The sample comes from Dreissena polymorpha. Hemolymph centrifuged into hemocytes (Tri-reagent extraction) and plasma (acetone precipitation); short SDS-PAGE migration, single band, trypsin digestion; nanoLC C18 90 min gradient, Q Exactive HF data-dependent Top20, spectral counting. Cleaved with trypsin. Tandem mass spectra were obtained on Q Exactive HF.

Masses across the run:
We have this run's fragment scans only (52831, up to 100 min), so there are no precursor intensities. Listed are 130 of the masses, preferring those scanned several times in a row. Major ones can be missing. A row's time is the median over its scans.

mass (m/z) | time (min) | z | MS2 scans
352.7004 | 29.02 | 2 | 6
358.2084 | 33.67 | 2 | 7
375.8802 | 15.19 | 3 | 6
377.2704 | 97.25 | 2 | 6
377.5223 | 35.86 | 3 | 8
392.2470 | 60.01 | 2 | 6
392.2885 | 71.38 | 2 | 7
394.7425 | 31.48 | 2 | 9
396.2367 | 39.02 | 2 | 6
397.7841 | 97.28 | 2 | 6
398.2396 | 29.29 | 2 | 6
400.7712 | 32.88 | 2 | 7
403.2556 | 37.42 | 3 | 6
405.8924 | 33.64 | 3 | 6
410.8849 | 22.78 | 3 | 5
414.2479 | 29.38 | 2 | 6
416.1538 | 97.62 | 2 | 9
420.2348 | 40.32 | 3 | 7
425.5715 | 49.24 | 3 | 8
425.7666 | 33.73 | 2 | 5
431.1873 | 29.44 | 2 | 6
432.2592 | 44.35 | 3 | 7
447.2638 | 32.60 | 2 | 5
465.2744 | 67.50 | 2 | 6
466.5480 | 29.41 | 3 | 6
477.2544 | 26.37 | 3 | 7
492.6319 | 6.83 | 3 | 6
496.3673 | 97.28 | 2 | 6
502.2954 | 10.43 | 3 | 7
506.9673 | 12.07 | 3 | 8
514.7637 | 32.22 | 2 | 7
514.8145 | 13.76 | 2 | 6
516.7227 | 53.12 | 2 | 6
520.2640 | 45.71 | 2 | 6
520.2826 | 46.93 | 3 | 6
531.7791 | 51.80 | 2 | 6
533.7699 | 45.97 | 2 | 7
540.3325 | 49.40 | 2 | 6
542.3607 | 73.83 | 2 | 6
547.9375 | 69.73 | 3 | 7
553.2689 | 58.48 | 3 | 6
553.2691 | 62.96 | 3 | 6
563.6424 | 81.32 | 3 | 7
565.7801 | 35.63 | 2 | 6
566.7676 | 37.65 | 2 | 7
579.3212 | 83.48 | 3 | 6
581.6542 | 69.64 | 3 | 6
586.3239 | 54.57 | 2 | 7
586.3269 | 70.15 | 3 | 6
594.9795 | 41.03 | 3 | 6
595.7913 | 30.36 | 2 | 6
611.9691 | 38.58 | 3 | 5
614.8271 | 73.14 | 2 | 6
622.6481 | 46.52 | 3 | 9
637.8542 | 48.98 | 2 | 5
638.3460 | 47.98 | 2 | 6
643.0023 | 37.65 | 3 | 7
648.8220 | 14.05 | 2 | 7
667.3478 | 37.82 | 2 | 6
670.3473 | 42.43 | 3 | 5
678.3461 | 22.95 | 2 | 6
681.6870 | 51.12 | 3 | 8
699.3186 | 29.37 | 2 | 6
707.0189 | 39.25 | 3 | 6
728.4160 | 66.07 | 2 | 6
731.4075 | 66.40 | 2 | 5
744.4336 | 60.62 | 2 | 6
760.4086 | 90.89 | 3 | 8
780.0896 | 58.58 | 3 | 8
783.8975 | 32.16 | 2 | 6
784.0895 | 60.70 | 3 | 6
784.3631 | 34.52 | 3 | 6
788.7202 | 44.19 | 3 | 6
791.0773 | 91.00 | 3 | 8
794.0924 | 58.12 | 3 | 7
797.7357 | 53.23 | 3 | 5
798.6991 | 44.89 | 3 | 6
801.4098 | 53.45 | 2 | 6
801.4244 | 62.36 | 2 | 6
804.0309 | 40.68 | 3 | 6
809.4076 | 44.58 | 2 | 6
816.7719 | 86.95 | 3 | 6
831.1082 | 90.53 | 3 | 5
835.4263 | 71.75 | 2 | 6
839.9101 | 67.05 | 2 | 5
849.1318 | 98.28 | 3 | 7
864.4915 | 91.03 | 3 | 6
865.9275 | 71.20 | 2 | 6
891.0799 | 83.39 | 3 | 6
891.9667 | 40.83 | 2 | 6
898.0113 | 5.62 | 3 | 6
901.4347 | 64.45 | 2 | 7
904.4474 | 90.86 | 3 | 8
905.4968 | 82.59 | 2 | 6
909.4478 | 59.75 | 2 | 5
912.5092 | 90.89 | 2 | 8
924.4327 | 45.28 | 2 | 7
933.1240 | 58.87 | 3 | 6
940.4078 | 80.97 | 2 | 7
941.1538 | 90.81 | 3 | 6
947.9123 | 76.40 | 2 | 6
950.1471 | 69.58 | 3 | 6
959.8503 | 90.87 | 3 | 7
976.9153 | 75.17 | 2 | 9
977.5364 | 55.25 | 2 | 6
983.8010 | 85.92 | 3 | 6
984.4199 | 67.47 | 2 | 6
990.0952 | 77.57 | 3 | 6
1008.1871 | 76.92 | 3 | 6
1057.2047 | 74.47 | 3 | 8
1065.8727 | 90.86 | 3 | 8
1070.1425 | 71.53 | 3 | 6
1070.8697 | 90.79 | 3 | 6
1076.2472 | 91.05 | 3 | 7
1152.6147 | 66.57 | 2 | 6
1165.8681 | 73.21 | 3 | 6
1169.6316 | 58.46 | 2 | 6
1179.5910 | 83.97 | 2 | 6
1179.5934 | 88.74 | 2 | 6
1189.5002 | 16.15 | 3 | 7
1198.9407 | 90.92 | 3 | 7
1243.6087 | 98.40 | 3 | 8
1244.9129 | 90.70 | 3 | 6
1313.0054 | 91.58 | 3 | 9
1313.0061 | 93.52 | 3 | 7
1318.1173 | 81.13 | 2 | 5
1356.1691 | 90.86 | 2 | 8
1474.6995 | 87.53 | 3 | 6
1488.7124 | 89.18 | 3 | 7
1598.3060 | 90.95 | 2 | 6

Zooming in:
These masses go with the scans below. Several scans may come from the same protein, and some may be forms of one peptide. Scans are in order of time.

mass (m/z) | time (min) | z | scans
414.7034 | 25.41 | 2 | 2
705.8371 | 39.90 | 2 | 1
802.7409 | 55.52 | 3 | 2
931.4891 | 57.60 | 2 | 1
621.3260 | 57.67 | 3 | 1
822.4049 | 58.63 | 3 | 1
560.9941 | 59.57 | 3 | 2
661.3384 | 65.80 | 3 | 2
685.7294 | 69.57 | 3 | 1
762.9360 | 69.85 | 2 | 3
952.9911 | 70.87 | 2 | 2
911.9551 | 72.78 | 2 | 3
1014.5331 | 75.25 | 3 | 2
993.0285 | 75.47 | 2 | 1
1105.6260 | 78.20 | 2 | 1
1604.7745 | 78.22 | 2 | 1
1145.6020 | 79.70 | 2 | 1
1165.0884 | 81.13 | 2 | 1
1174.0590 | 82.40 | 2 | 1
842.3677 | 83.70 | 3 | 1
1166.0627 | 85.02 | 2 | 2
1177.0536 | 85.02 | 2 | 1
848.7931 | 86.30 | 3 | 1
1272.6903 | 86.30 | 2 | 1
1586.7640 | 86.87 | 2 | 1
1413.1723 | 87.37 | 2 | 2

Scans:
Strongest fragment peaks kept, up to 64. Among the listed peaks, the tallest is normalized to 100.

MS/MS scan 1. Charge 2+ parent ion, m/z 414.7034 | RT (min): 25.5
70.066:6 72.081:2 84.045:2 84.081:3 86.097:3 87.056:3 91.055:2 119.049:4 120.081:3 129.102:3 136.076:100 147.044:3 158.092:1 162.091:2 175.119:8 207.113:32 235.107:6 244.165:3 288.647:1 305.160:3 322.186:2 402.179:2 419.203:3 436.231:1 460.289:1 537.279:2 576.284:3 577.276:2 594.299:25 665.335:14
Suggested sequence: YAGTNFR
Probability correct: 0.99
Protein: Enolase (DPMN_159151, A0A9D4IQG2)
Assignments: 87.06 = imm N, 120.08 = imm F, 136.08 = imm Y, 158.09 = y1-NH3, 175.12 = y1, 207.11 = a2, 235.11 = b2, 288.65 = y5-H2O²⁺, 305.16 = y2-NH3, 322.19 = y2, 419.20 = y3-NH3, 436.23 = y3, 537.28 = y4, 576.28 = y5-H2O, 577.28 = y5-NH3, 594.30 = y5, 665.34 = y6

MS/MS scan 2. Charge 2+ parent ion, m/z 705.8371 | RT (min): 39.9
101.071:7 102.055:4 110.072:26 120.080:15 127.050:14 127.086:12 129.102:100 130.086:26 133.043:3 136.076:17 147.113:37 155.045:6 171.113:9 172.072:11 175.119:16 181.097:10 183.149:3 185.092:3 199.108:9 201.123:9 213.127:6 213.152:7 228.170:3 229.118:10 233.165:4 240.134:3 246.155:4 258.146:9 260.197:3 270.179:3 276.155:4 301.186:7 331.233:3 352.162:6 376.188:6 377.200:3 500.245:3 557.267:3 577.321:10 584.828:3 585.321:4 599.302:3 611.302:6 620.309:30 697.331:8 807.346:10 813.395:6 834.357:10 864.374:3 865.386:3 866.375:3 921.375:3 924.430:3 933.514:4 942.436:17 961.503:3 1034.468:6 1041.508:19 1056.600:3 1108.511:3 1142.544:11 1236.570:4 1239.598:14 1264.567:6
Suggested sequence: GNPTVEVDVTTEK and a sodium ion in place of a proton (+21.982 Da), position not fixed by the fragments
Probability correct: 0.90
Protein: Enolase (DPMN_159151, A0A9D4IQG2)
Assignments: 102.06 = imm E, 129.10 = y1-H2O, 130.09 = y1-NH3, 147.11 = y1, 155.05 = b2-NH3, 171.11 = internal PT-CO, 172.07 = b2, 181.10 = internal PT-H2O, 199.11 = internal PT, 201.12 = internal TV, 229.12 = internal VE, 258.15 = y2-H2O, 276.16 = y2, 352.16 = b4-H2O, 377.20 = y3, 577.32 = y5, 611.30 = y11-H2O²⁺, 620.31 = y11²⁺, 697.33 = p-NH3²⁺, 813.40 = y7, 834.36 = b8, 924.43 = y8-H2O, 942.44 = y8, 1034.47 = b10, 1041.51 = y9, 1142.54 = y10, 1236.57 = a12, 1239.60 = y11, 1264.57 = b12

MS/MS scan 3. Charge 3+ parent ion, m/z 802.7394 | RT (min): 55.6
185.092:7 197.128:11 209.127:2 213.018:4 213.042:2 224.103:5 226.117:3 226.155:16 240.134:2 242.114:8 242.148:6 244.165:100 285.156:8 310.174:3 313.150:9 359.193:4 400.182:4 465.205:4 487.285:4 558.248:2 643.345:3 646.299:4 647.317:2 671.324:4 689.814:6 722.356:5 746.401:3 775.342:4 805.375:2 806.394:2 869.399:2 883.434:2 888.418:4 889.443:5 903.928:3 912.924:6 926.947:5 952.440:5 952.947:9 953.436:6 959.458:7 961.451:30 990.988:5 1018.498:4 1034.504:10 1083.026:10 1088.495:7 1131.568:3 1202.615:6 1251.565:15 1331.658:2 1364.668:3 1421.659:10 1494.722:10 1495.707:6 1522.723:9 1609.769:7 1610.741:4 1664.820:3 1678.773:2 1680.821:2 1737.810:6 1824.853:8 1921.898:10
Suggested sequence: AAVPSGASTGIYEALEMRDKDPK
Probability correct: 0.99
Protein: Enolase (DPMN_159151, A0A9D4IQG2)
Assignments: 224.10 = internal PSG-H2O, 226.16 = y2-H2O, 242.11 = internal PSG, 242.15 = b3, 244.17 = y2, 313.15 = internal PSGA, 359.19 = y3, 400.18 = internal PSGAS, 487.29 = y4, 722.36 = y20³⁺, 883.43 = y15²⁺, 889.44 = y7, 926.95 = y16²⁺, 990.99 = y18²⁺, 1018.50 = y8, 1034.50 = y19²⁺, 1083.03 = y20²⁺, 1131.57 = y9, 1202.62 = y10, 1331.66 = y11, 1494.72 = y12, 1664.82 = y14

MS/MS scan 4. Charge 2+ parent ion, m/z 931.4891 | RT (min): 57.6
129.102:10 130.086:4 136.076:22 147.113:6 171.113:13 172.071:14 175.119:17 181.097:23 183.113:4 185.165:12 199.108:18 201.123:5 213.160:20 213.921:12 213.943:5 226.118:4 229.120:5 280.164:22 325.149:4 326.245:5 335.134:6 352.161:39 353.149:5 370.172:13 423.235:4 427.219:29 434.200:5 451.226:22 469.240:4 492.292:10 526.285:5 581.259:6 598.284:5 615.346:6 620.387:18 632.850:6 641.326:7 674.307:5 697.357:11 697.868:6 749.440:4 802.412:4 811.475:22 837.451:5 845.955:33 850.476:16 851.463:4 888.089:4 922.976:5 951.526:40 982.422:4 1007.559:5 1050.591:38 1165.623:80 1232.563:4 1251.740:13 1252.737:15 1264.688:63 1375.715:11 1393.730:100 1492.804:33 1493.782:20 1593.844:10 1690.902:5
Compared with scan 2, the neutral mass is about 451.30 Da heavier. Recurring here: that scan's b2. Moved by the same mass: scan 2's y7 to 1264.69 (y11 here), y8 to 1393.73 (y12 here), y9 to 1492.80 (y13 here), y10 to 1593.84 (y14 here), y11 to 1690.90 (y15 here).
Suggested sequence: GNPTVEVDVTTEKGLFR
Probability correct: 0.99
Protein: Enolase (DPMN_159151, A0A9D4IQG2)
Assignments: 171.11 = internal GL, 172.07 = b2, 175.12 = y1, 181.10 = internal PT-H2O, 183.11 = internal TV-H2O, 199.11 = internal PT, 201.12 = internal TV, 229.12 = internal VE, 352.16 = b4-H2O, 353.15 = b4-NH3, 370.17 = b4, 427.22 = internal PTVE, 451.23 = b5-H2O, 469.24 = b5, 492.29 = y4, 526.29 = internal PTVEV, 581.26 = b6-NH3, 598.28 = b6, 620.39 = y5, 632.85 = y11²⁺, 697.36 = b7, 845.96 = y15²⁺, 850.48 = y7, 922.98 = p-NH3²⁺, 951.53 = y8, 1050.59 = y9, 1165.62 = y10, 1264.69 = y11, 1375.72 = y12-H2O, 1393.73 = y12, 1492.80 = y13, 1593.84 = y14, 1690.90 = y15

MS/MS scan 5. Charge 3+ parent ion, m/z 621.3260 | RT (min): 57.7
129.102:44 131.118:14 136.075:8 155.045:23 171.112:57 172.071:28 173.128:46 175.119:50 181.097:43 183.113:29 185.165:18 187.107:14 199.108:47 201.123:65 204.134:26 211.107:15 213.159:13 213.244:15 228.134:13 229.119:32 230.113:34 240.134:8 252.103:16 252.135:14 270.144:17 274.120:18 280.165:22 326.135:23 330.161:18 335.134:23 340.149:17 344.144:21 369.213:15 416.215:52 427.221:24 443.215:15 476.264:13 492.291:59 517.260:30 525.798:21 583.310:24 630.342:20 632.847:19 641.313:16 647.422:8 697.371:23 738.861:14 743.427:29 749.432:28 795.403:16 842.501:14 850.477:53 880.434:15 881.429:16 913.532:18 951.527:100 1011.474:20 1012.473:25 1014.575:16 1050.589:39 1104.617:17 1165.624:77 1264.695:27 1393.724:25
Same neutral mass as scan 4, in a different charge state and at about the same time. Shared peaks include that scan's y4, y7, y8, y9, y10, y11, y11²⁺ and y12.
Suggested sequence: GNPTVEVDVTTEKGLFR
Probability correct: 0.99
Protein: Enolase (DPMN_159151, A0A9D4IQG2)
Assignments: 155.05 = b2-NH3, 172.07 = b2, 175.12 = y1, 252.10 = b3-NH3, 326.14 = internal EVD-H2O, 344.14 = internal EVD, 416.22 = internal TEKG, 427.22 = internal PTVE, 443.22 = internal VEVD, 476.26 = y8²⁺, 492.29 = y4, 525.80 = y9²⁺, 583.31 = y10²⁺, 632.85 = y11²⁺, 641.31 = internal PTVEVD, 697.37 = y12²⁺, 749.43 = y6, 850.48 = y7, 951.53 = y8, 1050.59 = y9, 1165.62 = y10, 1264.70 = y11, 1393.72 = y12

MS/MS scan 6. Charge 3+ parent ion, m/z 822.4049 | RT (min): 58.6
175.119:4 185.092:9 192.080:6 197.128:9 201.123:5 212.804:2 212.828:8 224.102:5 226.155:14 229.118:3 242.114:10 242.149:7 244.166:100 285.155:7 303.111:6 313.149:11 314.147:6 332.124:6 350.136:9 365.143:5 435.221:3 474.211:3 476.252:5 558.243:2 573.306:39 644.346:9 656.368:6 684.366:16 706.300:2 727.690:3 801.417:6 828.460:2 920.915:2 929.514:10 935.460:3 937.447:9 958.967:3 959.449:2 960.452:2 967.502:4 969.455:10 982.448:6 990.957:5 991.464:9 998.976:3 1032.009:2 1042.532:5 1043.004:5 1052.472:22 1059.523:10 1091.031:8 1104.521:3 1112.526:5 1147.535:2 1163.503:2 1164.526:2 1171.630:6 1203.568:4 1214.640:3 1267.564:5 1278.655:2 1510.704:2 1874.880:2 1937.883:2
Suggested sequence: AAVPSGASTGIYEALEM[Oxidation]RDK[Carbamyl]DPK
Probability correct: 0.15
Other contenders: [Carbamyl]-AAVPSGASTGIYEALEM[Oxidation]RDKDPK (0.10); none of these (0.75)
Protein: Enolase (DPMN_159151, A0A9D4IQG2), if the peptide is right
Assignments for the leading candidate: 224.10 = internal PSG-H2O, 226.16 = y2-H2O, 242.11 = internal PSG, 242.15 = b3, 244.17 = y2, 313.15 = internal PSGA, 435.22 = internal TGIY, 801.42 = y6, 959.45 = b19-H2O²⁺, 1112.53 = y20²⁺

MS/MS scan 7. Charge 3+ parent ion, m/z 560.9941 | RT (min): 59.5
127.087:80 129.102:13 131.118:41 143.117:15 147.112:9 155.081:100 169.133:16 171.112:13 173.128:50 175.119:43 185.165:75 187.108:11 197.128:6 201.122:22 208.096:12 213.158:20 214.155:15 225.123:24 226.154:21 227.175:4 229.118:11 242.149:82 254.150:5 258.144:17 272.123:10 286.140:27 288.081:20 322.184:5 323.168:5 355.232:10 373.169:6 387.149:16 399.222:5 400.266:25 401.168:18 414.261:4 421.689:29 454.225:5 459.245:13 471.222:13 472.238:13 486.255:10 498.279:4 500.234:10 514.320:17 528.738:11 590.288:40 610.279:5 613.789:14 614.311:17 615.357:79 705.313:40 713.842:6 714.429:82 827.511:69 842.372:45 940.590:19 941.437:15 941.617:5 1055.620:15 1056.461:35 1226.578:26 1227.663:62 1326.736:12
Suggested sequence: IQIVGDDLLVTNPKR
Probability correct: 0.99
Protein: Enolase (DPMN_159151, A0A9D4IQG2)
Assignments: 175.12 = y1, 214.16 = a2, 225.12 = b2-NH3, 242.15 = b2, 272.12 = internal VGD, 288.08 = internal GDD, 355.23 = b3, 387.15 = internal VGDD, 400.27 = y3, 401.17 = internal GDDL, 414.26 = y7²⁺, 615.36 = y5, 714.43 = y6, 827.51 = y7, 940.59 = y8, 1055.62 = y9, 1227.66 = y11, 1326.74 = y12
Apparently also in the isolation window: GPVSIGIDVHDMHFR [z=3] - 155.08 = b2, 254.15 = b3, 322.18 = y2, 459.25 = y3, 590.29 = y4, 705.31 = y5, 842.37 = y6, 941.44 = y7, 1056.46 = y8, 1226.58 = y10

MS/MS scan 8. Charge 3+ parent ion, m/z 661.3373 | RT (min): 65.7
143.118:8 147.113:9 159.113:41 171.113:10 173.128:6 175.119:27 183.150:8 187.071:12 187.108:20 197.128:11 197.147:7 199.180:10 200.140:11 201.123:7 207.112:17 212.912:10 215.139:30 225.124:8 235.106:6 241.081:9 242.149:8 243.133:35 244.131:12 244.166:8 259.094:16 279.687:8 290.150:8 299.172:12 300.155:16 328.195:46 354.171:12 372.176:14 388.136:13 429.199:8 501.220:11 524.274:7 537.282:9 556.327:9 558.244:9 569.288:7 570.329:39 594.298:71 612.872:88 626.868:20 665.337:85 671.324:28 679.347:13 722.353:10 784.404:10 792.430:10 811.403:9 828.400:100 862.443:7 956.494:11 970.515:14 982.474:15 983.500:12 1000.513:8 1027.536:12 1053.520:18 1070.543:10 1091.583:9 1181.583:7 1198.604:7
Relative to scan 1, this peptide measures about 1153.60 Da heavier. Shared peaks include scan 1's y1, y4, y5 and y6.
Suggested sequence: IEEELGIQAK[Carbamyl]YAGTNFR
Probability correct: 0.90
Protein: Enolase (DPMN_159151, A0A9D4IQG2)
Assignments: 143.12 = internal LG-CO, 171.11 = internal LG, 175.12 = y1, 207.11 = internal YA-CO, 215.14 = a2, 225.12 = b2-H2O, 235.11 = internal YA, 241.08 = internal EE-H2O, 242.15 = internal IQ, 243.13 = b2, 259.09 = internal EE, 299.17 = internal GIQ, 300.16 = internal ELG, 354.17 = b3-H2O, 372.18 = b3, 388.14 = internal EEE, 429.20 = internal EELG, 501.22 = b4, 537.28 = y4, 569.29 = b10-NH3²⁺, 594.30 = y5, 665.34 = y6, 671.32 = b6, 784.40 = b7, 828.40 = y7, 982.47 = y8-NH3, 983.50 = b9, 1053.52 = y9-NH3, 1070.54 = y9, 1181.58 = y10-NH3, 1198.60 = y10

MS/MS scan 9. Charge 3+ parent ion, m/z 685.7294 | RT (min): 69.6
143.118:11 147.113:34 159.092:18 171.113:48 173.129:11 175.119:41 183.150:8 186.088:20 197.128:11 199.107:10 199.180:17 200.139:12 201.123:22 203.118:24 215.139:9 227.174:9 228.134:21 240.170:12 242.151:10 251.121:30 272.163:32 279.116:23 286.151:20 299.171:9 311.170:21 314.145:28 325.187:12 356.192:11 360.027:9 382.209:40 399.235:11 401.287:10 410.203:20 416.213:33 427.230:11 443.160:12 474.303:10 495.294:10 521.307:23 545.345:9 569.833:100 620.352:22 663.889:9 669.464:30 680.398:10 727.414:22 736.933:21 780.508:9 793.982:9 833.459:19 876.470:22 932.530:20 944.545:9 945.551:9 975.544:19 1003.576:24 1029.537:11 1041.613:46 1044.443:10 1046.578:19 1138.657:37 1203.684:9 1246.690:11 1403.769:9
Suggested sequence: not identified

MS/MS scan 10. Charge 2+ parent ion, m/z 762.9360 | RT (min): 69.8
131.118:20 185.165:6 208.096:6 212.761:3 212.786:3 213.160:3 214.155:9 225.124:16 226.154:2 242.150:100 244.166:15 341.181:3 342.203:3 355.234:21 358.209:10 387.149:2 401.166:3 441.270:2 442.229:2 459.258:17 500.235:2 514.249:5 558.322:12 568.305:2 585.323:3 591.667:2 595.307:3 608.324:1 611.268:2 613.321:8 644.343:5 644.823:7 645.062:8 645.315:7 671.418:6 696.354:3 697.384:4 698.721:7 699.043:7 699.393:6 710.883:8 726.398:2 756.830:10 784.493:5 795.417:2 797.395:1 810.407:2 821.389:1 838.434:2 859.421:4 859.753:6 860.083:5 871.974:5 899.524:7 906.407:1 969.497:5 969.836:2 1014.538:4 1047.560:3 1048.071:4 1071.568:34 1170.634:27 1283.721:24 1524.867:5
Relative to scan 7, the neutral mass is about 156.10 Da lighter. Shared peaks include scan 7's b2 and b3. Moved by the same mass: that scan's y3 to 244.17 (y2 here), y5 to 459.26 (y4 here), y6 to 558.32 (y5 here), y8 to 784.49 (y7 here), y9 to 899.52 (y8 here).
Suggested sequence: IQIVGDDLLVTNPK
Probability correct: 0.99
Protein: Enolase (DPMN_159151, A0A9D4IQG2)
Assignments: 185.17 = internal IV-CO, 213.16 = internal IV, 214.16 = a2, 225.12 = b2-NH3, 226.15 = y2-H2O, 242.15 = b2, 244.17 = y2, 341.18 = y3-NH3, 342.20 = internal DLL, 355.23 = b3, 358.21 = y3, 387.15 = internal VGDD, 401.17 = internal GDDL, 441.27 = internal DLLV, 442.23 = y4-NH3, 459.26 = y4, 558.32 = y5, 697.38 = y13-H2O²⁺, 784.49 = y7, 899.52 = y8, 1014.54 = y9, 1071.57 = y10, 1170.63 = y11, 1283.72 = y12, 1524.87 = p

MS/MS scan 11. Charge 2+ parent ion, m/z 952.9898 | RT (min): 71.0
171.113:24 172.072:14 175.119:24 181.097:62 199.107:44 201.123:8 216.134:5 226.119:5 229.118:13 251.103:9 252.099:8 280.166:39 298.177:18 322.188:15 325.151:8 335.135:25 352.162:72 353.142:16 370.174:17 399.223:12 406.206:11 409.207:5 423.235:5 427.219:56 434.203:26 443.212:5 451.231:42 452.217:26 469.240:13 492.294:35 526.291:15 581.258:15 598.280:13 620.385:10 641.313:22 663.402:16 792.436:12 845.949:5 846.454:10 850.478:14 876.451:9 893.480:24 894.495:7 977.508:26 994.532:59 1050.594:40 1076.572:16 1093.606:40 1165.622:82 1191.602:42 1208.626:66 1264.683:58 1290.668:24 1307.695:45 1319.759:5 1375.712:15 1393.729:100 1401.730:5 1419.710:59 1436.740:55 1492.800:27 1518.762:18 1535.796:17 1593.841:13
Relative to scan 4, this peptide measures about 43.00 Da heavier. Recurring here: that scan's b2, b4, b5, b6, y1 and y4. Moved by the same mass: scan 4's y5 to 663.40, y7 to 893.48, y8 to 994.53, y9 to 1093.61, y10 to 1208.63.
Suggested sequence: GNPTVEVDVTTEK[Carbamyl]GLFR
Probability correct: 0.85
Other contenders: none of these (0.15)
Protein: Enolase (DPMN_159151, A0A9D4IQG2)
Assignments: 171.11 = internal GL, 172.07 = b2, 175.12 = y1, 181.10 = internal PT-H2O, 199.11 = internal PT, 201.12 = internal TV, 229.12 = internal VE, 252.10 = b3-NH3, 280.17 = internal PTV-H2O, 298.18 = internal PTV, 322.19 = y2, 352.16 = b4-H2O, 353.14 = b4-NH3, 370.17 = b4, 427.22 = internal PTVE, 443.21 = internal VEVD, 451.23 = b5-H2O, 452.22 = b5-NH3, 469.24 = b5, 492.29 = y4, 526.29 = internal PTVEV, 581.26 = b6-NH3, 598.28 = b6, 641.31 = internal PTVEVD, 663.40 = y5, 792.44 = y6, 876.45 = y7-NH3, 893.48 = y7, 977.51 = y8-NH3, 994.53 = y8, 1076.57 = y9-NH3, 1093.61 = y9, 1191.60 = y10-NH3, 1208.63 = y10, 1290.67 = y11-NH3, 1307.70 = y11, 1419.71 = y12-NH3, 1436.74 = y12, 1518.76 = y13-NH3, 1535.80 = y13

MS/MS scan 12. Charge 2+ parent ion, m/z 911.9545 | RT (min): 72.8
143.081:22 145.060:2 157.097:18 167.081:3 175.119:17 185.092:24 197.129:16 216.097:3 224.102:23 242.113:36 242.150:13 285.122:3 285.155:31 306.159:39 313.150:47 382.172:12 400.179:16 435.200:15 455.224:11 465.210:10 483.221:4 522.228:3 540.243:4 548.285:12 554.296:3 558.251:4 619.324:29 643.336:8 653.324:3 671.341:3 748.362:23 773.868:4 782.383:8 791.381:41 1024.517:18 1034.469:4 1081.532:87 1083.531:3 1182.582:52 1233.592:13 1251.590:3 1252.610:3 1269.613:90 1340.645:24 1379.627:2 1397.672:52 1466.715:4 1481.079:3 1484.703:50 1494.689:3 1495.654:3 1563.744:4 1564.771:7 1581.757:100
Compared with scan 3, the neutral mass is about 583.30 Da lighter. Shared peaks include that scan's b3. Moved by the same mass, divided by the ion's charge: that scan's y8 to 435.20 (y3 here), y10 to 619.32 (y5 here), y11 to 748.36 (y6 here), y14 to 1081.53 (y9 here), y20²⁺ to 791.38 (y15²⁺ here).
Suggested sequence: AAVPSGASTGIYEALEMR
Probability correct: 0.99
Protein: Enolase (DPMN_159151, A0A9D4IQG2)
Assignments: 143.08 = b2, 145.06 = internal SG, 157.10 = internal PS-CO, 167.08 = internal PS-H2O, 175.12 = y1, 185.09 = internal PS, 197.13 = internal VP, 216.10 = internal SGA, 224.10 = internal PSG-H2O, 242.11 = internal PSG, 242.15 = b3, 306.16 = y2, 313.15 = internal PSGA, 400.18 = internal PSGAS, 435.20 = y3, 548.29 = y4, 554.30 = b7, 619.32 = y5, 748.36 = y6, 782.38 = y15-H2O²⁺, 791.38 = y15²⁺, 1024.52 = y8, 1081.53 = y9, 1182.58 = y10, 1269.61 = y11, 1340.65 = y12, 1397.67 = y13, 1484.70 = y14, 1563.74 = y15-H2O, 1581.76 = y15

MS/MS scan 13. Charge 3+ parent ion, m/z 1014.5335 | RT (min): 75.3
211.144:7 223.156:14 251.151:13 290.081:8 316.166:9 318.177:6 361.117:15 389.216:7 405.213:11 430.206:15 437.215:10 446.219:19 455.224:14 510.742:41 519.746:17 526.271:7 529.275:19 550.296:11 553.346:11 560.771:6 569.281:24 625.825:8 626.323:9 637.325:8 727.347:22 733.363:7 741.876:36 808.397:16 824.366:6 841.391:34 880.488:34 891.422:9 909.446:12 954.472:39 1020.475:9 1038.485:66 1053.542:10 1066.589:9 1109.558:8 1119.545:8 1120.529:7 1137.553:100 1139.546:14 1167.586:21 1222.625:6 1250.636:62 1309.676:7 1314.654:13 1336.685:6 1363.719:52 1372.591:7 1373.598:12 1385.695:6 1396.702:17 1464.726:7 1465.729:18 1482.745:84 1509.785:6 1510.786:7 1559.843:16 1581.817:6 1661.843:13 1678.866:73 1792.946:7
Suggested sequence: unassigned

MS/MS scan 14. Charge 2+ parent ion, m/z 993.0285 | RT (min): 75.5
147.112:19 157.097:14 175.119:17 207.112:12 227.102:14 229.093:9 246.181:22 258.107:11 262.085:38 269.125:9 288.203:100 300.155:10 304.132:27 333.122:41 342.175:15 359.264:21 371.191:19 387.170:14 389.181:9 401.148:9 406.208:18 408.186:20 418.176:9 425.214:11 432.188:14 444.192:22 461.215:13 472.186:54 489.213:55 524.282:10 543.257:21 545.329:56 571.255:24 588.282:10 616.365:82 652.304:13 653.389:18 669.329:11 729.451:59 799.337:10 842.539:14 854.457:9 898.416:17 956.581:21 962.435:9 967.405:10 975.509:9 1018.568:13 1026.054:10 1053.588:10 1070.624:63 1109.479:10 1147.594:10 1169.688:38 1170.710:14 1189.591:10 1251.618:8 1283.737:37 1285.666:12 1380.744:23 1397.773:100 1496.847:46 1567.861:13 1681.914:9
Suggested sequence: GVM[Oxidation]NAVNNVNNIIAGELVK
Probability correct: 0.99
Protein: Enolase (DPMN_159151, A0A9D4IQG2)
Assignments: 147.11 = y1, 157.10 = b2, 229.09 = internal NN, 246.18 = y2, 258.11 = internal AGE, 262.09 = internal M[Oxidation]N, 300.16 = internal GEL, 304.13 = b3, 333.12 = internal M[Oxidation]NA, 342.18 = internal NNI, 359.26 = y3, 371.19 = internal IAGE, 401.15 = b4-NH3, 418.18 = b4, 425.21 = b5-CH4SO, 432.19 = internal VM[Oxidation]NA, 461.22 = a5, 472.19 = b5-NH3, 489.21 = b5, 524.28 = b6-CH4SO, 545.33 = y5, 571.26 = b6-NH3, 588.28 = b6, 616.37 = y6, 729.45 = y7, 799.34 = b8-NH3, 842.54 = y8, 898.42 = b9-NH3, 956.58 = y9, 1053.59 = y10-NH3, 1070.62 = y10, 1169.69 = y11, 1283.74 = y12, 1380.74 = y13-NH3, 1397.77 = y13, 1496.85 = y14, 1681.91 = y16

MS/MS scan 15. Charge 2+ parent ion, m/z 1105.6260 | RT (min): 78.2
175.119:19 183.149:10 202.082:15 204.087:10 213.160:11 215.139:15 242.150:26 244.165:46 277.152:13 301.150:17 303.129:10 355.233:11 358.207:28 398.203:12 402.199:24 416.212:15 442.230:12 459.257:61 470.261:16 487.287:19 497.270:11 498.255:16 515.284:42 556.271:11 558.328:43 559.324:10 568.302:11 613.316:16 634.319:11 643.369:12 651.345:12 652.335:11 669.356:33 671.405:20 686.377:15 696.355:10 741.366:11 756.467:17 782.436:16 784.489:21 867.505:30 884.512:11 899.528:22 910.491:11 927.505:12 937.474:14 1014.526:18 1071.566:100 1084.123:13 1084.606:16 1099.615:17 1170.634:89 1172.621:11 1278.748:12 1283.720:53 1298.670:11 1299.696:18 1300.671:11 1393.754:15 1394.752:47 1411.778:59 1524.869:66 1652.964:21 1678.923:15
Compared with scan 10, this peptide measures about 685.38 Da heavier. Shared peaks include scan 10's y3, y4, y5, y7, y8, y10, y11 and y12.
Suggested sequence: LTSNVK[Carbamyl]IQIVGDDLLVTNPK
Probability correct: 0.90
Protein: Enolase (DPMN_159151, A0A9D4IQG2)
Assignments: 202.08 = internal SN, 213.16 = internal IV, 215.14 = b2, 242.15 = internal IQ, 244.17 = y2, 301.15 = internal SNV, 303.13 = internal TSN, 355.23 = internal IQI, 358.21 = y3, 398.20 = b4-H2O, 402.20 = internal TSNV, 416.21 = b4, 442.23 = y4-NH3, 459.26 = y4, 487.29 = a5, 497.27 = b5-H2O, 498.26 = b5-NH3, 515.28 = b5, 558.33 = y5, 669.36 = b6-NH3, 671.41 = y6, 686.38 = b6, 782.44 = b7-NH3, 784.49 = y7, 867.51 = b16-H2O²⁺, 899.53 = y8, 910.49 = b8-NH3, 1071.57 = y10, 1170.63 = y11, 1283.72 = y12, 1393.75 = y13-H2O, 1394.75 = y13-NH3, 1411.78 = y13, 1524.87 = y14, 1678.92 = y15-NH3

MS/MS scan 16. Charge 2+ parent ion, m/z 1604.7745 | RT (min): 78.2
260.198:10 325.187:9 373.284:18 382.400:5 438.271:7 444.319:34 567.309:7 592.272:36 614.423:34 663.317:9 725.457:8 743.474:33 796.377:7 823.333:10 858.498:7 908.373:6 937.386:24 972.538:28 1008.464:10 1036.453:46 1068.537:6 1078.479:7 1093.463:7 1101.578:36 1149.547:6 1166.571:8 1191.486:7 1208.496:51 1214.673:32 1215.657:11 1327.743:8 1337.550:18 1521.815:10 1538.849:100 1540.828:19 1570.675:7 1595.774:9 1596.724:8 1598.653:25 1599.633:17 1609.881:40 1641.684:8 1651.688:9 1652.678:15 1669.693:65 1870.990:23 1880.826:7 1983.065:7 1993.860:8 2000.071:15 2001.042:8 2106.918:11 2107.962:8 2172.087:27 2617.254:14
Suggested sequence: KYGQDAC[Carbamidomethyl]NVGDEGGFAPNILENDEGLALLK as its M+1 isotope
Probability correct: 0.99
Protein: Enolase (DPMN_159151, A0A9D4IQG2)
Assignments: 260.20 = y2, 325.19 = internal PNI, 373.28 = y3, 438.27 = internal PNIL, 444.32 = y4, 592.27 = b5, 614.42 = y6, 663.32 = b6, 725.46 = y7-H2O, 743.47 = y7, 823.33 = b7, 858.50 = y8, 937.39 = b8, 972.54 = y9, 1008.46 = a9, 1036.45 = b9, 1093.46 = b10, 1101.58 = y10, 1191.49 = b11-NH3, 1208.50 = b11, 1214.67 = y11, 1327.74 = y12, 1337.55 = b12, 1521.82 = y14-NH3, 1538.85 = y14, 1595.77 = p-NH3²⁺, 1598.65 = b15, 1609.88 = y15, 1651.69 = b16-H2O, 1652.68 = b16-NH3, 1669.69 = b16, 1870.99 = y18, 1993.86 = b19, 2000.07 = y19, 2172.09 = y21

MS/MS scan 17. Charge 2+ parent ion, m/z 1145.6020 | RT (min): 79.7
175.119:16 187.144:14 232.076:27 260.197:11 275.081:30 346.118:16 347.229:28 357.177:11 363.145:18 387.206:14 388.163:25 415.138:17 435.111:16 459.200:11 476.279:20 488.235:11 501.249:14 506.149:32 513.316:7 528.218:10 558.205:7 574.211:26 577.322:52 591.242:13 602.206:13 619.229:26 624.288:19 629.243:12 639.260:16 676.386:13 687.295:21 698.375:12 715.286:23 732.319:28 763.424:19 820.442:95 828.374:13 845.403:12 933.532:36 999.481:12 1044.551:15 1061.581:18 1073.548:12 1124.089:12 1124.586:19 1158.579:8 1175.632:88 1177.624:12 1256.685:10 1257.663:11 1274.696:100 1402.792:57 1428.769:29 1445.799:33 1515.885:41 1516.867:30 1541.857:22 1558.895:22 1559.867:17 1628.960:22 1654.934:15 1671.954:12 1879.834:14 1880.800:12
Suggested sequence: AC[Carbamidomethyl]NC[Carbamidomethyl]LLLK[Carbamyl]VNQIGSVTESIK
Probability correct: 0.90
Protein: Enolase (DPMN_159151, A0A9D4IQG2)
Assignments: 232.08 = b2, 260.20 = y2, 275.08 = internal C[Carbamidomethyl]N, 346.12 = b3, 347.23 = y3, 387.21 = internal C[Carbamidomethyl]LL, 388.16 = internal NC[Carbamidomethyl]L, 435.11 = internal C[Carbamidomethyl]NC[Carbamidomethyl], 476.28 = y4, 501.25 = internal NC[Carbamidomethyl]LL, 506.15 = b4, 577.32 = y5, 591.24 = a5, 602.21 = b5-NH3, 619.23 = b5, 676.39 = y6, 715.29 = b6-NH3, 732.32 = b6, 763.42 = y7, 820.44 = y8, 828.37 = b7-NH3, 845.40 = b7, 933.53 = y9, 999.48 = b8-NH3, 1044.55 = y10-NH3, 1061.58 = y10, 1175.63 = y11, 1256.69 = y12-H2O, 1257.66 = y12-NH3, 1274.70 = y12, 1428.77 = y13-NH3, 1445.80 = y13, 1541.86 = y14-NH3, 1558.90 = y14, 1654.93 = y15-NH3, 1671.95 = y15

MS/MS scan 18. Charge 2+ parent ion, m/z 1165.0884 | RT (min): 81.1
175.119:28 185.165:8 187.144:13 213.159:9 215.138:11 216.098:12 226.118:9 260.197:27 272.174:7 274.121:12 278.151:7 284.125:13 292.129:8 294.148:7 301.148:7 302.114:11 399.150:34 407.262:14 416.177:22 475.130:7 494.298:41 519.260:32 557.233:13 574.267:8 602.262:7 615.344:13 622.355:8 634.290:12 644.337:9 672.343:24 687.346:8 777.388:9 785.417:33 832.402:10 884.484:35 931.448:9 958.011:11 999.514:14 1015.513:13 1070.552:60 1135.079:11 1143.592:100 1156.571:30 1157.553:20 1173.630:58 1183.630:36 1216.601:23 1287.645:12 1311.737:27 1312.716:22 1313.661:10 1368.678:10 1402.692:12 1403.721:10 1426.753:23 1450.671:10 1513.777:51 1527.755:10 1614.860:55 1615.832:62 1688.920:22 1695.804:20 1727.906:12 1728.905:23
Suggested sequence: K[Carbamyl]EDWLTSDKLADVYQSFIK
Probability correct: 0.70
Other contenders: [Carbamyl]-KEDWLTSDKLADVYQSFIK (0.15)
Protein: Enolase (DPMN_159151, A0A9D4IQG2)
Assignments for the leading candidate: 187.14 = internal LT-CO, 215.14 = internal LT, 216.10 = internal QS, 260.20 = y2, 284.13 = b2-NH3, 292.13 = internal YQ, 301.15 = b2, 302.11 = internal DW, 399.15 = b3-NH3, 407.26 = y3, 416.18 = b3, 494.30 = y4, 602.26 = b4, 622.36 = y5, 785.42 = y6, 884.48 = y7, 999.51 = y8, 1070.55 = y9, 1156.57 = p-NH3²⁺, 1183.63 = y10, 1311.74 = y11, 1426.75 = y12, 1513.78 = y13, 1527.76 = b13-NH3, 1614.86 = y14, 1727.91 = y15, 1728.91 = y15 iso1

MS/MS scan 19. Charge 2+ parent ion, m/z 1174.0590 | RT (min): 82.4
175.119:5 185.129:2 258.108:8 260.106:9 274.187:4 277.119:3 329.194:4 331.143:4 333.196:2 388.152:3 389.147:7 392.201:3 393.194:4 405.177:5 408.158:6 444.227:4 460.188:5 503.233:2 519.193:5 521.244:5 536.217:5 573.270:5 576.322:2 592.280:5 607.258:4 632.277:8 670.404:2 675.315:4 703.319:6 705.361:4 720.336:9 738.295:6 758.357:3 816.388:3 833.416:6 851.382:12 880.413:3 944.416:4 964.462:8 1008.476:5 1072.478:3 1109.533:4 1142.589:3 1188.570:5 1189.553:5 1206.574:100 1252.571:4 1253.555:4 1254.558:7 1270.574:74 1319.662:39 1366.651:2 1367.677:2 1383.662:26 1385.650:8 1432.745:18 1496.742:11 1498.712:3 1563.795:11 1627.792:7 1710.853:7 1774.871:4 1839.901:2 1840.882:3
Suggested sequence: LAMQEFMILPTGASSFTEAM[Oxidation]R
Probability correct: 0.99
Protein: Enolase (DPMN_159151, A0A9D4IQG2)
Assignments: 175.12 = y1, 185.13 = b2, 329.19 = y3-CH4SO, 331.14 = internal AMQ, 389.15 = internal MQE, 392.20 = internal FMI, 393.19 = y3, 405.18 = internal QEF, 408.16 = internal EFM, 444.23 = b4, 460.19 = internal AMQE, 521.24 = internal EFMI, 536.22 = internal MQEF, 573.27 = b5, 703.32 = b6-NH3, 720.34 = b6, 851.38 = b7, 880.41 = y8-CH4SO, 944.42 = y8, 964.46 = b8, 1008.48 = y10-CH4SO, 1072.48 = y10, 1206.57 = y12-CH4SO, 1252.57 = y12-H2O, 1253.56 = y12-NH3, 1270.57 = y12, 1319.66 = y13-CH4SO, 1383.66 = y13, 1432.75 = y14-CH4SO, 1496.74 = y14, 1563.80 = y15-CH4SO, 1627.79 = y15, 1710.85 = y16-CH4SO, 1774.87 = y16, 1839.90 = y17-CH4SO

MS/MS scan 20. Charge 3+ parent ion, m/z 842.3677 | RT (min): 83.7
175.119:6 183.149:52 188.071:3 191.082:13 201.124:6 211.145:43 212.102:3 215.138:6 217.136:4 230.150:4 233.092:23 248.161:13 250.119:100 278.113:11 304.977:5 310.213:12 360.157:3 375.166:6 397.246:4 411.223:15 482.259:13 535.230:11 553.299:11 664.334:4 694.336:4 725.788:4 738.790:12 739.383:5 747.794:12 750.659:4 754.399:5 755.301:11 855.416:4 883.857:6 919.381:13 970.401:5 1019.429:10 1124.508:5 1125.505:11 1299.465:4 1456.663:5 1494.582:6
Suggested sequence: NYPIVSIEDPFDQDDWAAYTK + a potassium ion in place of a proton (+37.956 Da) (site open)
Probability correct: 0.40
Other contenders: none of these (0.60)
Protein: Enolase (DPMN_159151, A0A9D4IQG2), if the peptide is right
Assignments: 183.15 = internal PI-CO, 201.12 = internal SI, 211.15 = internal PI, 230.15 = y2-H2O, 248.16 = y2, 250.12 = a2, 278.11 = b2, 310.21 = internal PIV, 360.16 = internal DPF, 375.17 = b3, 397.25 = internal PIVS, 411.22 = y3, 482.26 = y4, 553.30 = y5, 738.79 = y12-H2O²⁺, 739.38 = y6, 747.79 = y12²⁺, 1019.43 = y17²⁺, 1124.51 = y19²⁺, 1494.58 = y12

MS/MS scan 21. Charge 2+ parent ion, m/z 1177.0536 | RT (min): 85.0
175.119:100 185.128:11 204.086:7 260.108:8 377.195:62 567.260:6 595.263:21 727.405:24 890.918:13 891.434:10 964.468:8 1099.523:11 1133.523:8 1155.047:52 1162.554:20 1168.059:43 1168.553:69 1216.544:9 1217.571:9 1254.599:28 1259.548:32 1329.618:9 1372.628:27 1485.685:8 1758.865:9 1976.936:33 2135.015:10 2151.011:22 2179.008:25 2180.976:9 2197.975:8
Suggested sequence: LAMQEFMILPTGASSFTEAMR with a sodium ion in place of a proton (+21.982 Da) (unlocalised)
Probability correct: 0.35
Other contenders: none of these (0.65)
Protein: Enolase (DPMN_159151, A0A9D4IQG2), if the peptide is right
Assignments: 175.12 = y1, 185.13 = b2, 260.11 = internal MQ, 377.20 = y3, 567.26 = a5, 595.26 = b5, 1099.52 = b9, 1168.06 = p-H2O²⁺, 1168.55 = p-NH3²⁺, 1254.60 = y12, 1758.87 = y16, 1976.94 = b18, 2151.01 = y19-H2O, 2179.01 = b20

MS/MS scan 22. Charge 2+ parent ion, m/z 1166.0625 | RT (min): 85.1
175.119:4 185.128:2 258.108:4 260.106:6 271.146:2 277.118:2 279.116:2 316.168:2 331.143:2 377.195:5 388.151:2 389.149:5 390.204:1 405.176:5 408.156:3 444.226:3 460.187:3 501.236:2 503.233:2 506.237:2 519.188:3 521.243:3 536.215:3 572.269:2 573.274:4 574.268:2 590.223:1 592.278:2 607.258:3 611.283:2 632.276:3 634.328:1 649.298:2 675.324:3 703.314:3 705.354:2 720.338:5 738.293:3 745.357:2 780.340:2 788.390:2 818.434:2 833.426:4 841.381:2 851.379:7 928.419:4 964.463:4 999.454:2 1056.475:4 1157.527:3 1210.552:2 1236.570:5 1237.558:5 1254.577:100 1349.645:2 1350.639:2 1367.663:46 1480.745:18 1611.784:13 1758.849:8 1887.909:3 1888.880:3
Compared with scan 19, this peptide measures about 15.99 Da lighter. Shared peaks include that scan's b2, b4, b5, b6, b7, b8 and y1. Shifted by that mass: scan 19's y3 to 377.20, y8 to 928.42, y10 to 1056.48, y12 to 1254.58, y13 to 1367.66.
Suggested sequence: LAMQEFMILPTGASSFTEAMR
Probability correct: 0.99
Protein: Enolase (DPMN_159151, A0A9D4IQG2)
Assignments: 175.12 = y1, 185.13 = b2, 258.11 = internal QE, 260.11 = internal MQ, 277.12 = internal EF, 279.12 = internal FM, 316.17 = b3, 331.14 = internal AMQ, 377.20 = y3, 389.15 = internal MQE, 405.18 = internal QEF, 408.16 = internal EFM, 444.23 = b4, 460.19 = internal AMQE, 506.24 = y4, 521.24 = internal EFMI, 536.22 = internal MQEF, 573.27 = b5, 675.32 = y13-H2O²⁺, 703.31 = b6-NH3, 720.34 = b6, 841.38 = y7, 851.38 = b7, 928.42 = y8, 964.46 = b8, 999.45 = y9, 1056.48 = y10, 1157.53 = y11, 1236.57 = y12-H2O, 1237.56 = y12-NH3, 1254.58 = y12, 1349.65 = y13-H2O, 1350.64 = y13-NH3, 1367.66 = y13, 1480.75 = y14, 1611.78 = y15, 1758.85 = y16, 1887.91 = y17

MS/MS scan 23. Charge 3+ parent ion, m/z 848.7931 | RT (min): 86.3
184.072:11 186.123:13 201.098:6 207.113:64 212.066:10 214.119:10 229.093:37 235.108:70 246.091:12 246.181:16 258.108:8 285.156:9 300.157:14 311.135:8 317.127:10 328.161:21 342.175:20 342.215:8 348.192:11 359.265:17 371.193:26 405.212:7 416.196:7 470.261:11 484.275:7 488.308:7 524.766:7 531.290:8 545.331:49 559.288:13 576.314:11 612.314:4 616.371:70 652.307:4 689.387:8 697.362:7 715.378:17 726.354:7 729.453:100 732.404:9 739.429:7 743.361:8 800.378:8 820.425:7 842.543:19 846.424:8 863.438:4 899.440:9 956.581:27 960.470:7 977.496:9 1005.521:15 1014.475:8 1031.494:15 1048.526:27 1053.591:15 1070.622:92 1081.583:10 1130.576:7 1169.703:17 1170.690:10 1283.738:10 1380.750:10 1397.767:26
Relative to scan 14, this peptide measures about 559.32 Da heavier. Shared peaks include scan 14's y6, y7, y8, y9, y10, y11, y12 and y13. Shifted by that mass: scan 14's b3 to 863.44 (b8 here), b4 to 977.50 (b9 here), b5 to 1048.53 (b10 here).
Suggested sequence: AYLGK[Carbamyl]GVMNAVNNVNNIIAGELVK
Probability correct: 0.90
Protein: Enolase (DPMN_159151, A0A9D4IQG2)
Assignments: 186.12 = internal VN-CO, 201.10 = internal NN-CO, 207.11 = a2, 214.12 = internal VN, 229.09 = internal NN, 235.11 = b2, 246.09 = internal MN, 246.18 = y2, 258.11 = internal AGE, 285.16 = internal NAV, 300.16 = internal GEL, 317.13 = internal MNA, 328.16 = internal VNN, 342.18 = internal NNI, 342.22 = internal LGK[Carbamyl], 348.19 = b3, 359.27 = y3, 371.19 = internal IAGE, 405.21 = b4, 416.20 = internal VMNA, 488.31 = y4, 524.77 = b10²⁺, 545.33 = y5, 559.29 = b5-NH3, 576.31 = b5, 616.37 = y6, 715.38 = b7-NH3, 729.45 = y7, 732.40 = b7, 842.54 = y8, 846.42 = b8-NH3, 863.44 = b8, 956.58 = y9, 960.47 = b9-NH3, 977.50 = b9, 1031.49 = b10-NH3, 1048.53 = b10, 1053.59 = y10-NH3, 1070.62 = y10, 1130.58 = b11-NH3, 1169.70 = y11, 1283.74 = y12, 1380.75 = y13-NH3, 1397.77 = y13

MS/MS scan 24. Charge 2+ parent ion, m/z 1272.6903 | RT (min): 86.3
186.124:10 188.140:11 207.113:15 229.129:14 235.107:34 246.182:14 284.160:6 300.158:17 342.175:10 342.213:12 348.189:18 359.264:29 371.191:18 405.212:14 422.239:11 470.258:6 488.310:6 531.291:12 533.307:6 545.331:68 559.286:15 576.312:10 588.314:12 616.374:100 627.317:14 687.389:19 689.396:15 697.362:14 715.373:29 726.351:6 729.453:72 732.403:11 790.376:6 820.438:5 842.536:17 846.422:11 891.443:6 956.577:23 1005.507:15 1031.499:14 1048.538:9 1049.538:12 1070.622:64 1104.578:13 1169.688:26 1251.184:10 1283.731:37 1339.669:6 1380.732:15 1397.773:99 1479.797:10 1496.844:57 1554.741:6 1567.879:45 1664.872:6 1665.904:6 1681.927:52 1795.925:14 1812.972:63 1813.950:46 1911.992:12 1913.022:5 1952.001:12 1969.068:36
Same neutral mass as scan 23, at another charge and at about the same time. Recurring here: that scan's y6, y7, y8, y9, y10, y11, y12 and y13.
Suggested sequence: AYLGK[Carbamyl]GVMNAVNNVNNIIAGELVK
Probability correct: 0.90
Protein: Enolase (DPMN_159151, A0A9D4IQG2)
Assignments: 207.11 = a2, 229.13 = internal GK[Carbamyl], 235.11 = b2, 246.18 = y2, 300.16 = internal GEL, 342.18 = internal NNI, 342.21 = internal LGK[Carbamyl], 348.19 = b3, 359.26 = y3, 371.19 = internal IAGE, 405.21 = b4, 488.31 = y4, 545.33 = y5, 559.29 = b5-NH3, 576.31 = b5, 616.37 = y6, 715.37 = b7-NH3, 729.45 = y7, 732.40 = b7, 842.54 = y8, 846.42 = b8-NH3, 956.58 = y9, 1031.50 = b10-NH3, 1048.54 = b10, 1070.62 = y10, 1169.69 = y11, 1283.73 = y12, 1380.73 = y13-NH3, 1397.77 = y13, 1479.80 = y14-NH3, 1496.84 = y14, 1567.88 = y15, 1681.93 = y16, 1795.93 = y17-NH3, 1812.97 = y17, 1911.99 = b18-NH3, 1952.00 = y19-NH3, 1969.07 = y19

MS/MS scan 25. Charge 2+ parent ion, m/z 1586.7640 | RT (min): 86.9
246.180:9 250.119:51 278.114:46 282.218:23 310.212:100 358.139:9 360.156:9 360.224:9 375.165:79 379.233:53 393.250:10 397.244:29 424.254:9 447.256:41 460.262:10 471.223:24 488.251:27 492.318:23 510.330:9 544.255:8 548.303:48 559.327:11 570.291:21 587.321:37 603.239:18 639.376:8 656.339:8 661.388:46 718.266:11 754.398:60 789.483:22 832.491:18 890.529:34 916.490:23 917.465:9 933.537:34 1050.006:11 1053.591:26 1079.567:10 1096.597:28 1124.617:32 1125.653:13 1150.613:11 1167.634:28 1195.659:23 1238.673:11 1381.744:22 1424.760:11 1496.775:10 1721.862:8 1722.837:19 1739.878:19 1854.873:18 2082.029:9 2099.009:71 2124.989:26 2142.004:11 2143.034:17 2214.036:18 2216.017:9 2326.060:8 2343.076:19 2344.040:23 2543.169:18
Suggested sequence: none found

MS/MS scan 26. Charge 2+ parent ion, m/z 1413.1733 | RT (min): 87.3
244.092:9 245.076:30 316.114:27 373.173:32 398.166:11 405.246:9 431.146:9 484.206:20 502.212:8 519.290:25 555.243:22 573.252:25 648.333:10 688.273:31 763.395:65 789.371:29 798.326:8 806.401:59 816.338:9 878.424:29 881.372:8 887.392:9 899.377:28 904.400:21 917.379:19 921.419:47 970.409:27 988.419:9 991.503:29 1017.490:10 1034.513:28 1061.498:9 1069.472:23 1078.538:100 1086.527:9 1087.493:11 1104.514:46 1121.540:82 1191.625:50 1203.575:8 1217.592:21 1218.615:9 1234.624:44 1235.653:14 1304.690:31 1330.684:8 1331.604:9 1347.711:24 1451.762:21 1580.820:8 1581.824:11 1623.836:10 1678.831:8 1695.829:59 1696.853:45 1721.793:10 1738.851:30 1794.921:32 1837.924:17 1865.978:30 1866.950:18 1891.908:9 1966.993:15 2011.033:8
Suggested sequence: SGLDEADQTAVDEFLLSLDGTENK[Carbamyl]SK
Probability correct: 0.90
Protein: Enolase (DPMN_159151, A0A9D4IQG2)
Assignments: 244.09 = internal DQ, 245.08 = internal DE, 316.11 = internal DEA, 373.17 = b4, 405.25 = y3, 484.21 = b5-H2O, 502.21 = b5, 519.29 = y4, 555.24 = b6-H2O, 573.25 = b6, 648.33 = y5, 688.27 = b7, 789.37 = y7-NH3, 798.33 = b8-H2O, 806.40 = y7, 816.34 = b8, 899.38 = b9-H2O, 904.40 = y8-NH3, 917.38 = b9, 921.42 = y8, 970.41 = b10-H2O, 988.42 = b10, 1017.49 = y9-NH3, 1034.51 = y9, 1069.47 = b11-H2O, 1087.49 = b11, 1104.51 = y10-NH3, 1121.54 = y10, 1217.59 = y11-NH3, 1234.62 = y11, 1330.68 = y12-NH3, 1331.60 = b25-NH3²⁺, 1347.71 = y12, 1623.84 = y14, 1738.85 = y15, 1837.92 = y16, 1891.91 = y17-NH3

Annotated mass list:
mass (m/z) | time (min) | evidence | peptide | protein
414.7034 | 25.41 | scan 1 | YAGTNFR | Enolase (A0A9D4IQG2)
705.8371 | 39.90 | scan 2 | GNPTVEVDVTTEK with a sodium ion in place of a proton (+21.982 Da); the site is not settled | Enolase (A0A9D4IQG2)
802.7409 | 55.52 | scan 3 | AAVPSGASTGIYEALEMRDKDPK | Enolase (A0A9D4IQG2)
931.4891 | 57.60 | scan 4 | GNPTVEVDVTTEKGLFR | Enolase (A0A9D4IQG2)
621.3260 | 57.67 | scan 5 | GNPTVEVDVTTEKGLFR | Enolase (A0A9D4IQG2)
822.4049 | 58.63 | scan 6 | AAVPSGASTGIYEALEM[Oxidation]RDK[Carbamyl]DPK (only a guess) | Enolase (A0A9D4IQG2), if the peptide is right
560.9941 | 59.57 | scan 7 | IQIVGDDLLVTNPKR | Enolase (A0A9D4IQG2)
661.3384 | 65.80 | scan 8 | IEEELGIQAK[Carbamyl]YAGTNFR | Enolase (A0A9D4IQG2)
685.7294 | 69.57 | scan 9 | unlabelled | -
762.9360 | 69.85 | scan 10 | IQIVGDDLLVTNPK | Enolase (A0A9D4IQG2)
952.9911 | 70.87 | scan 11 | GNPTVEVDVTTEK[Carbamyl]GLFR | Enolase (A0A9D4IQG2)
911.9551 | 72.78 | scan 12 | AAVPSGASTGIYEALEMR | Enolase (A0A9D4IQG2)
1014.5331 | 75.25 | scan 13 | unlabelled | -
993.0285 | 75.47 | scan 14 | GVM[Oxidation]NAVNNVNNIIAGELVK | Enolase (A0A9D4IQG2)
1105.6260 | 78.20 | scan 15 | LTSNVK[Carbamyl]IQIVGDDLLVTNPK | Enolase (A0A9D4IQG2)
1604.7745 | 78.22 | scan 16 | KYGQDAC[Carbamidomethyl]NVGDEGGFAPNILENDEGLALLK as its M+1 isotope | Enolase (A0A9D4IQG2)
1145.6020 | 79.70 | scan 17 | AC[Carbamidomethyl]NC[Carbamidomethyl]LLLK[Carbamyl]VNQIGSVTESIK | Enolase (A0A9D4IQG2)
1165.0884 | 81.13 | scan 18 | K[Carbamyl]EDWLTSDKLADVYQSFIK (site uncertain) | Enolase (A0A9D4IQG2)
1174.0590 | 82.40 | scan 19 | LAMQEFMILPTGASSFTEAM[Oxidation]R | Enolase (A0A9D4IQG2)
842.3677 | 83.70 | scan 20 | NYPIVSIEDPFDQDDWAAYTK and a potassium ion in place of a proton (+37.956 Da), position not fixed by the fragments (only a guess) | Enolase (A0A9D4IQG2), if the peptide is right
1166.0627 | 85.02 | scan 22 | LAMQEFMILPTGASSFTEAMR | Enolase (A0A9D4IQG2)
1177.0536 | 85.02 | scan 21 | LAMQEFMILPTGASSFTEAMR plus a sodium ion in place of a proton (+21.982 Da), site not determined (only a guess) | Enolase (A0A9D4IQG2), if the peptide is right
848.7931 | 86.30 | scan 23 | AYLGK[Carbamyl]GVMNAVNNVNNIIAGELVK | Enolase (A0A9D4IQG2)
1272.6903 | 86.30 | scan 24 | AYLGK[Carbamyl]GVMNAVNNVNNIIAGELVK | Enolase (A0A9D4IQG2)
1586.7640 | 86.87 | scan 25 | unlabelled | -
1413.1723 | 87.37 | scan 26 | SGLDEADQTAVDEFLLSLDGTENK[Carbamyl]SK | Enolase (A0A9D4IQG2)

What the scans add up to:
- Scans 1, 2, 3, 4, 5, 7, 8, 10, 11, 12, 14, 15, 16, 17, 18, 19, 22, 23, 24 and 26: 16 peptides of Enolase (DPMN_159151, A0A9D4IQG2). These scans cover residues 16-105, 163-183, 199-228, 268-286, 308-328, 337-356 and 414-430 of its 436 residues. Scans 6, 20 and 21 may belong here too.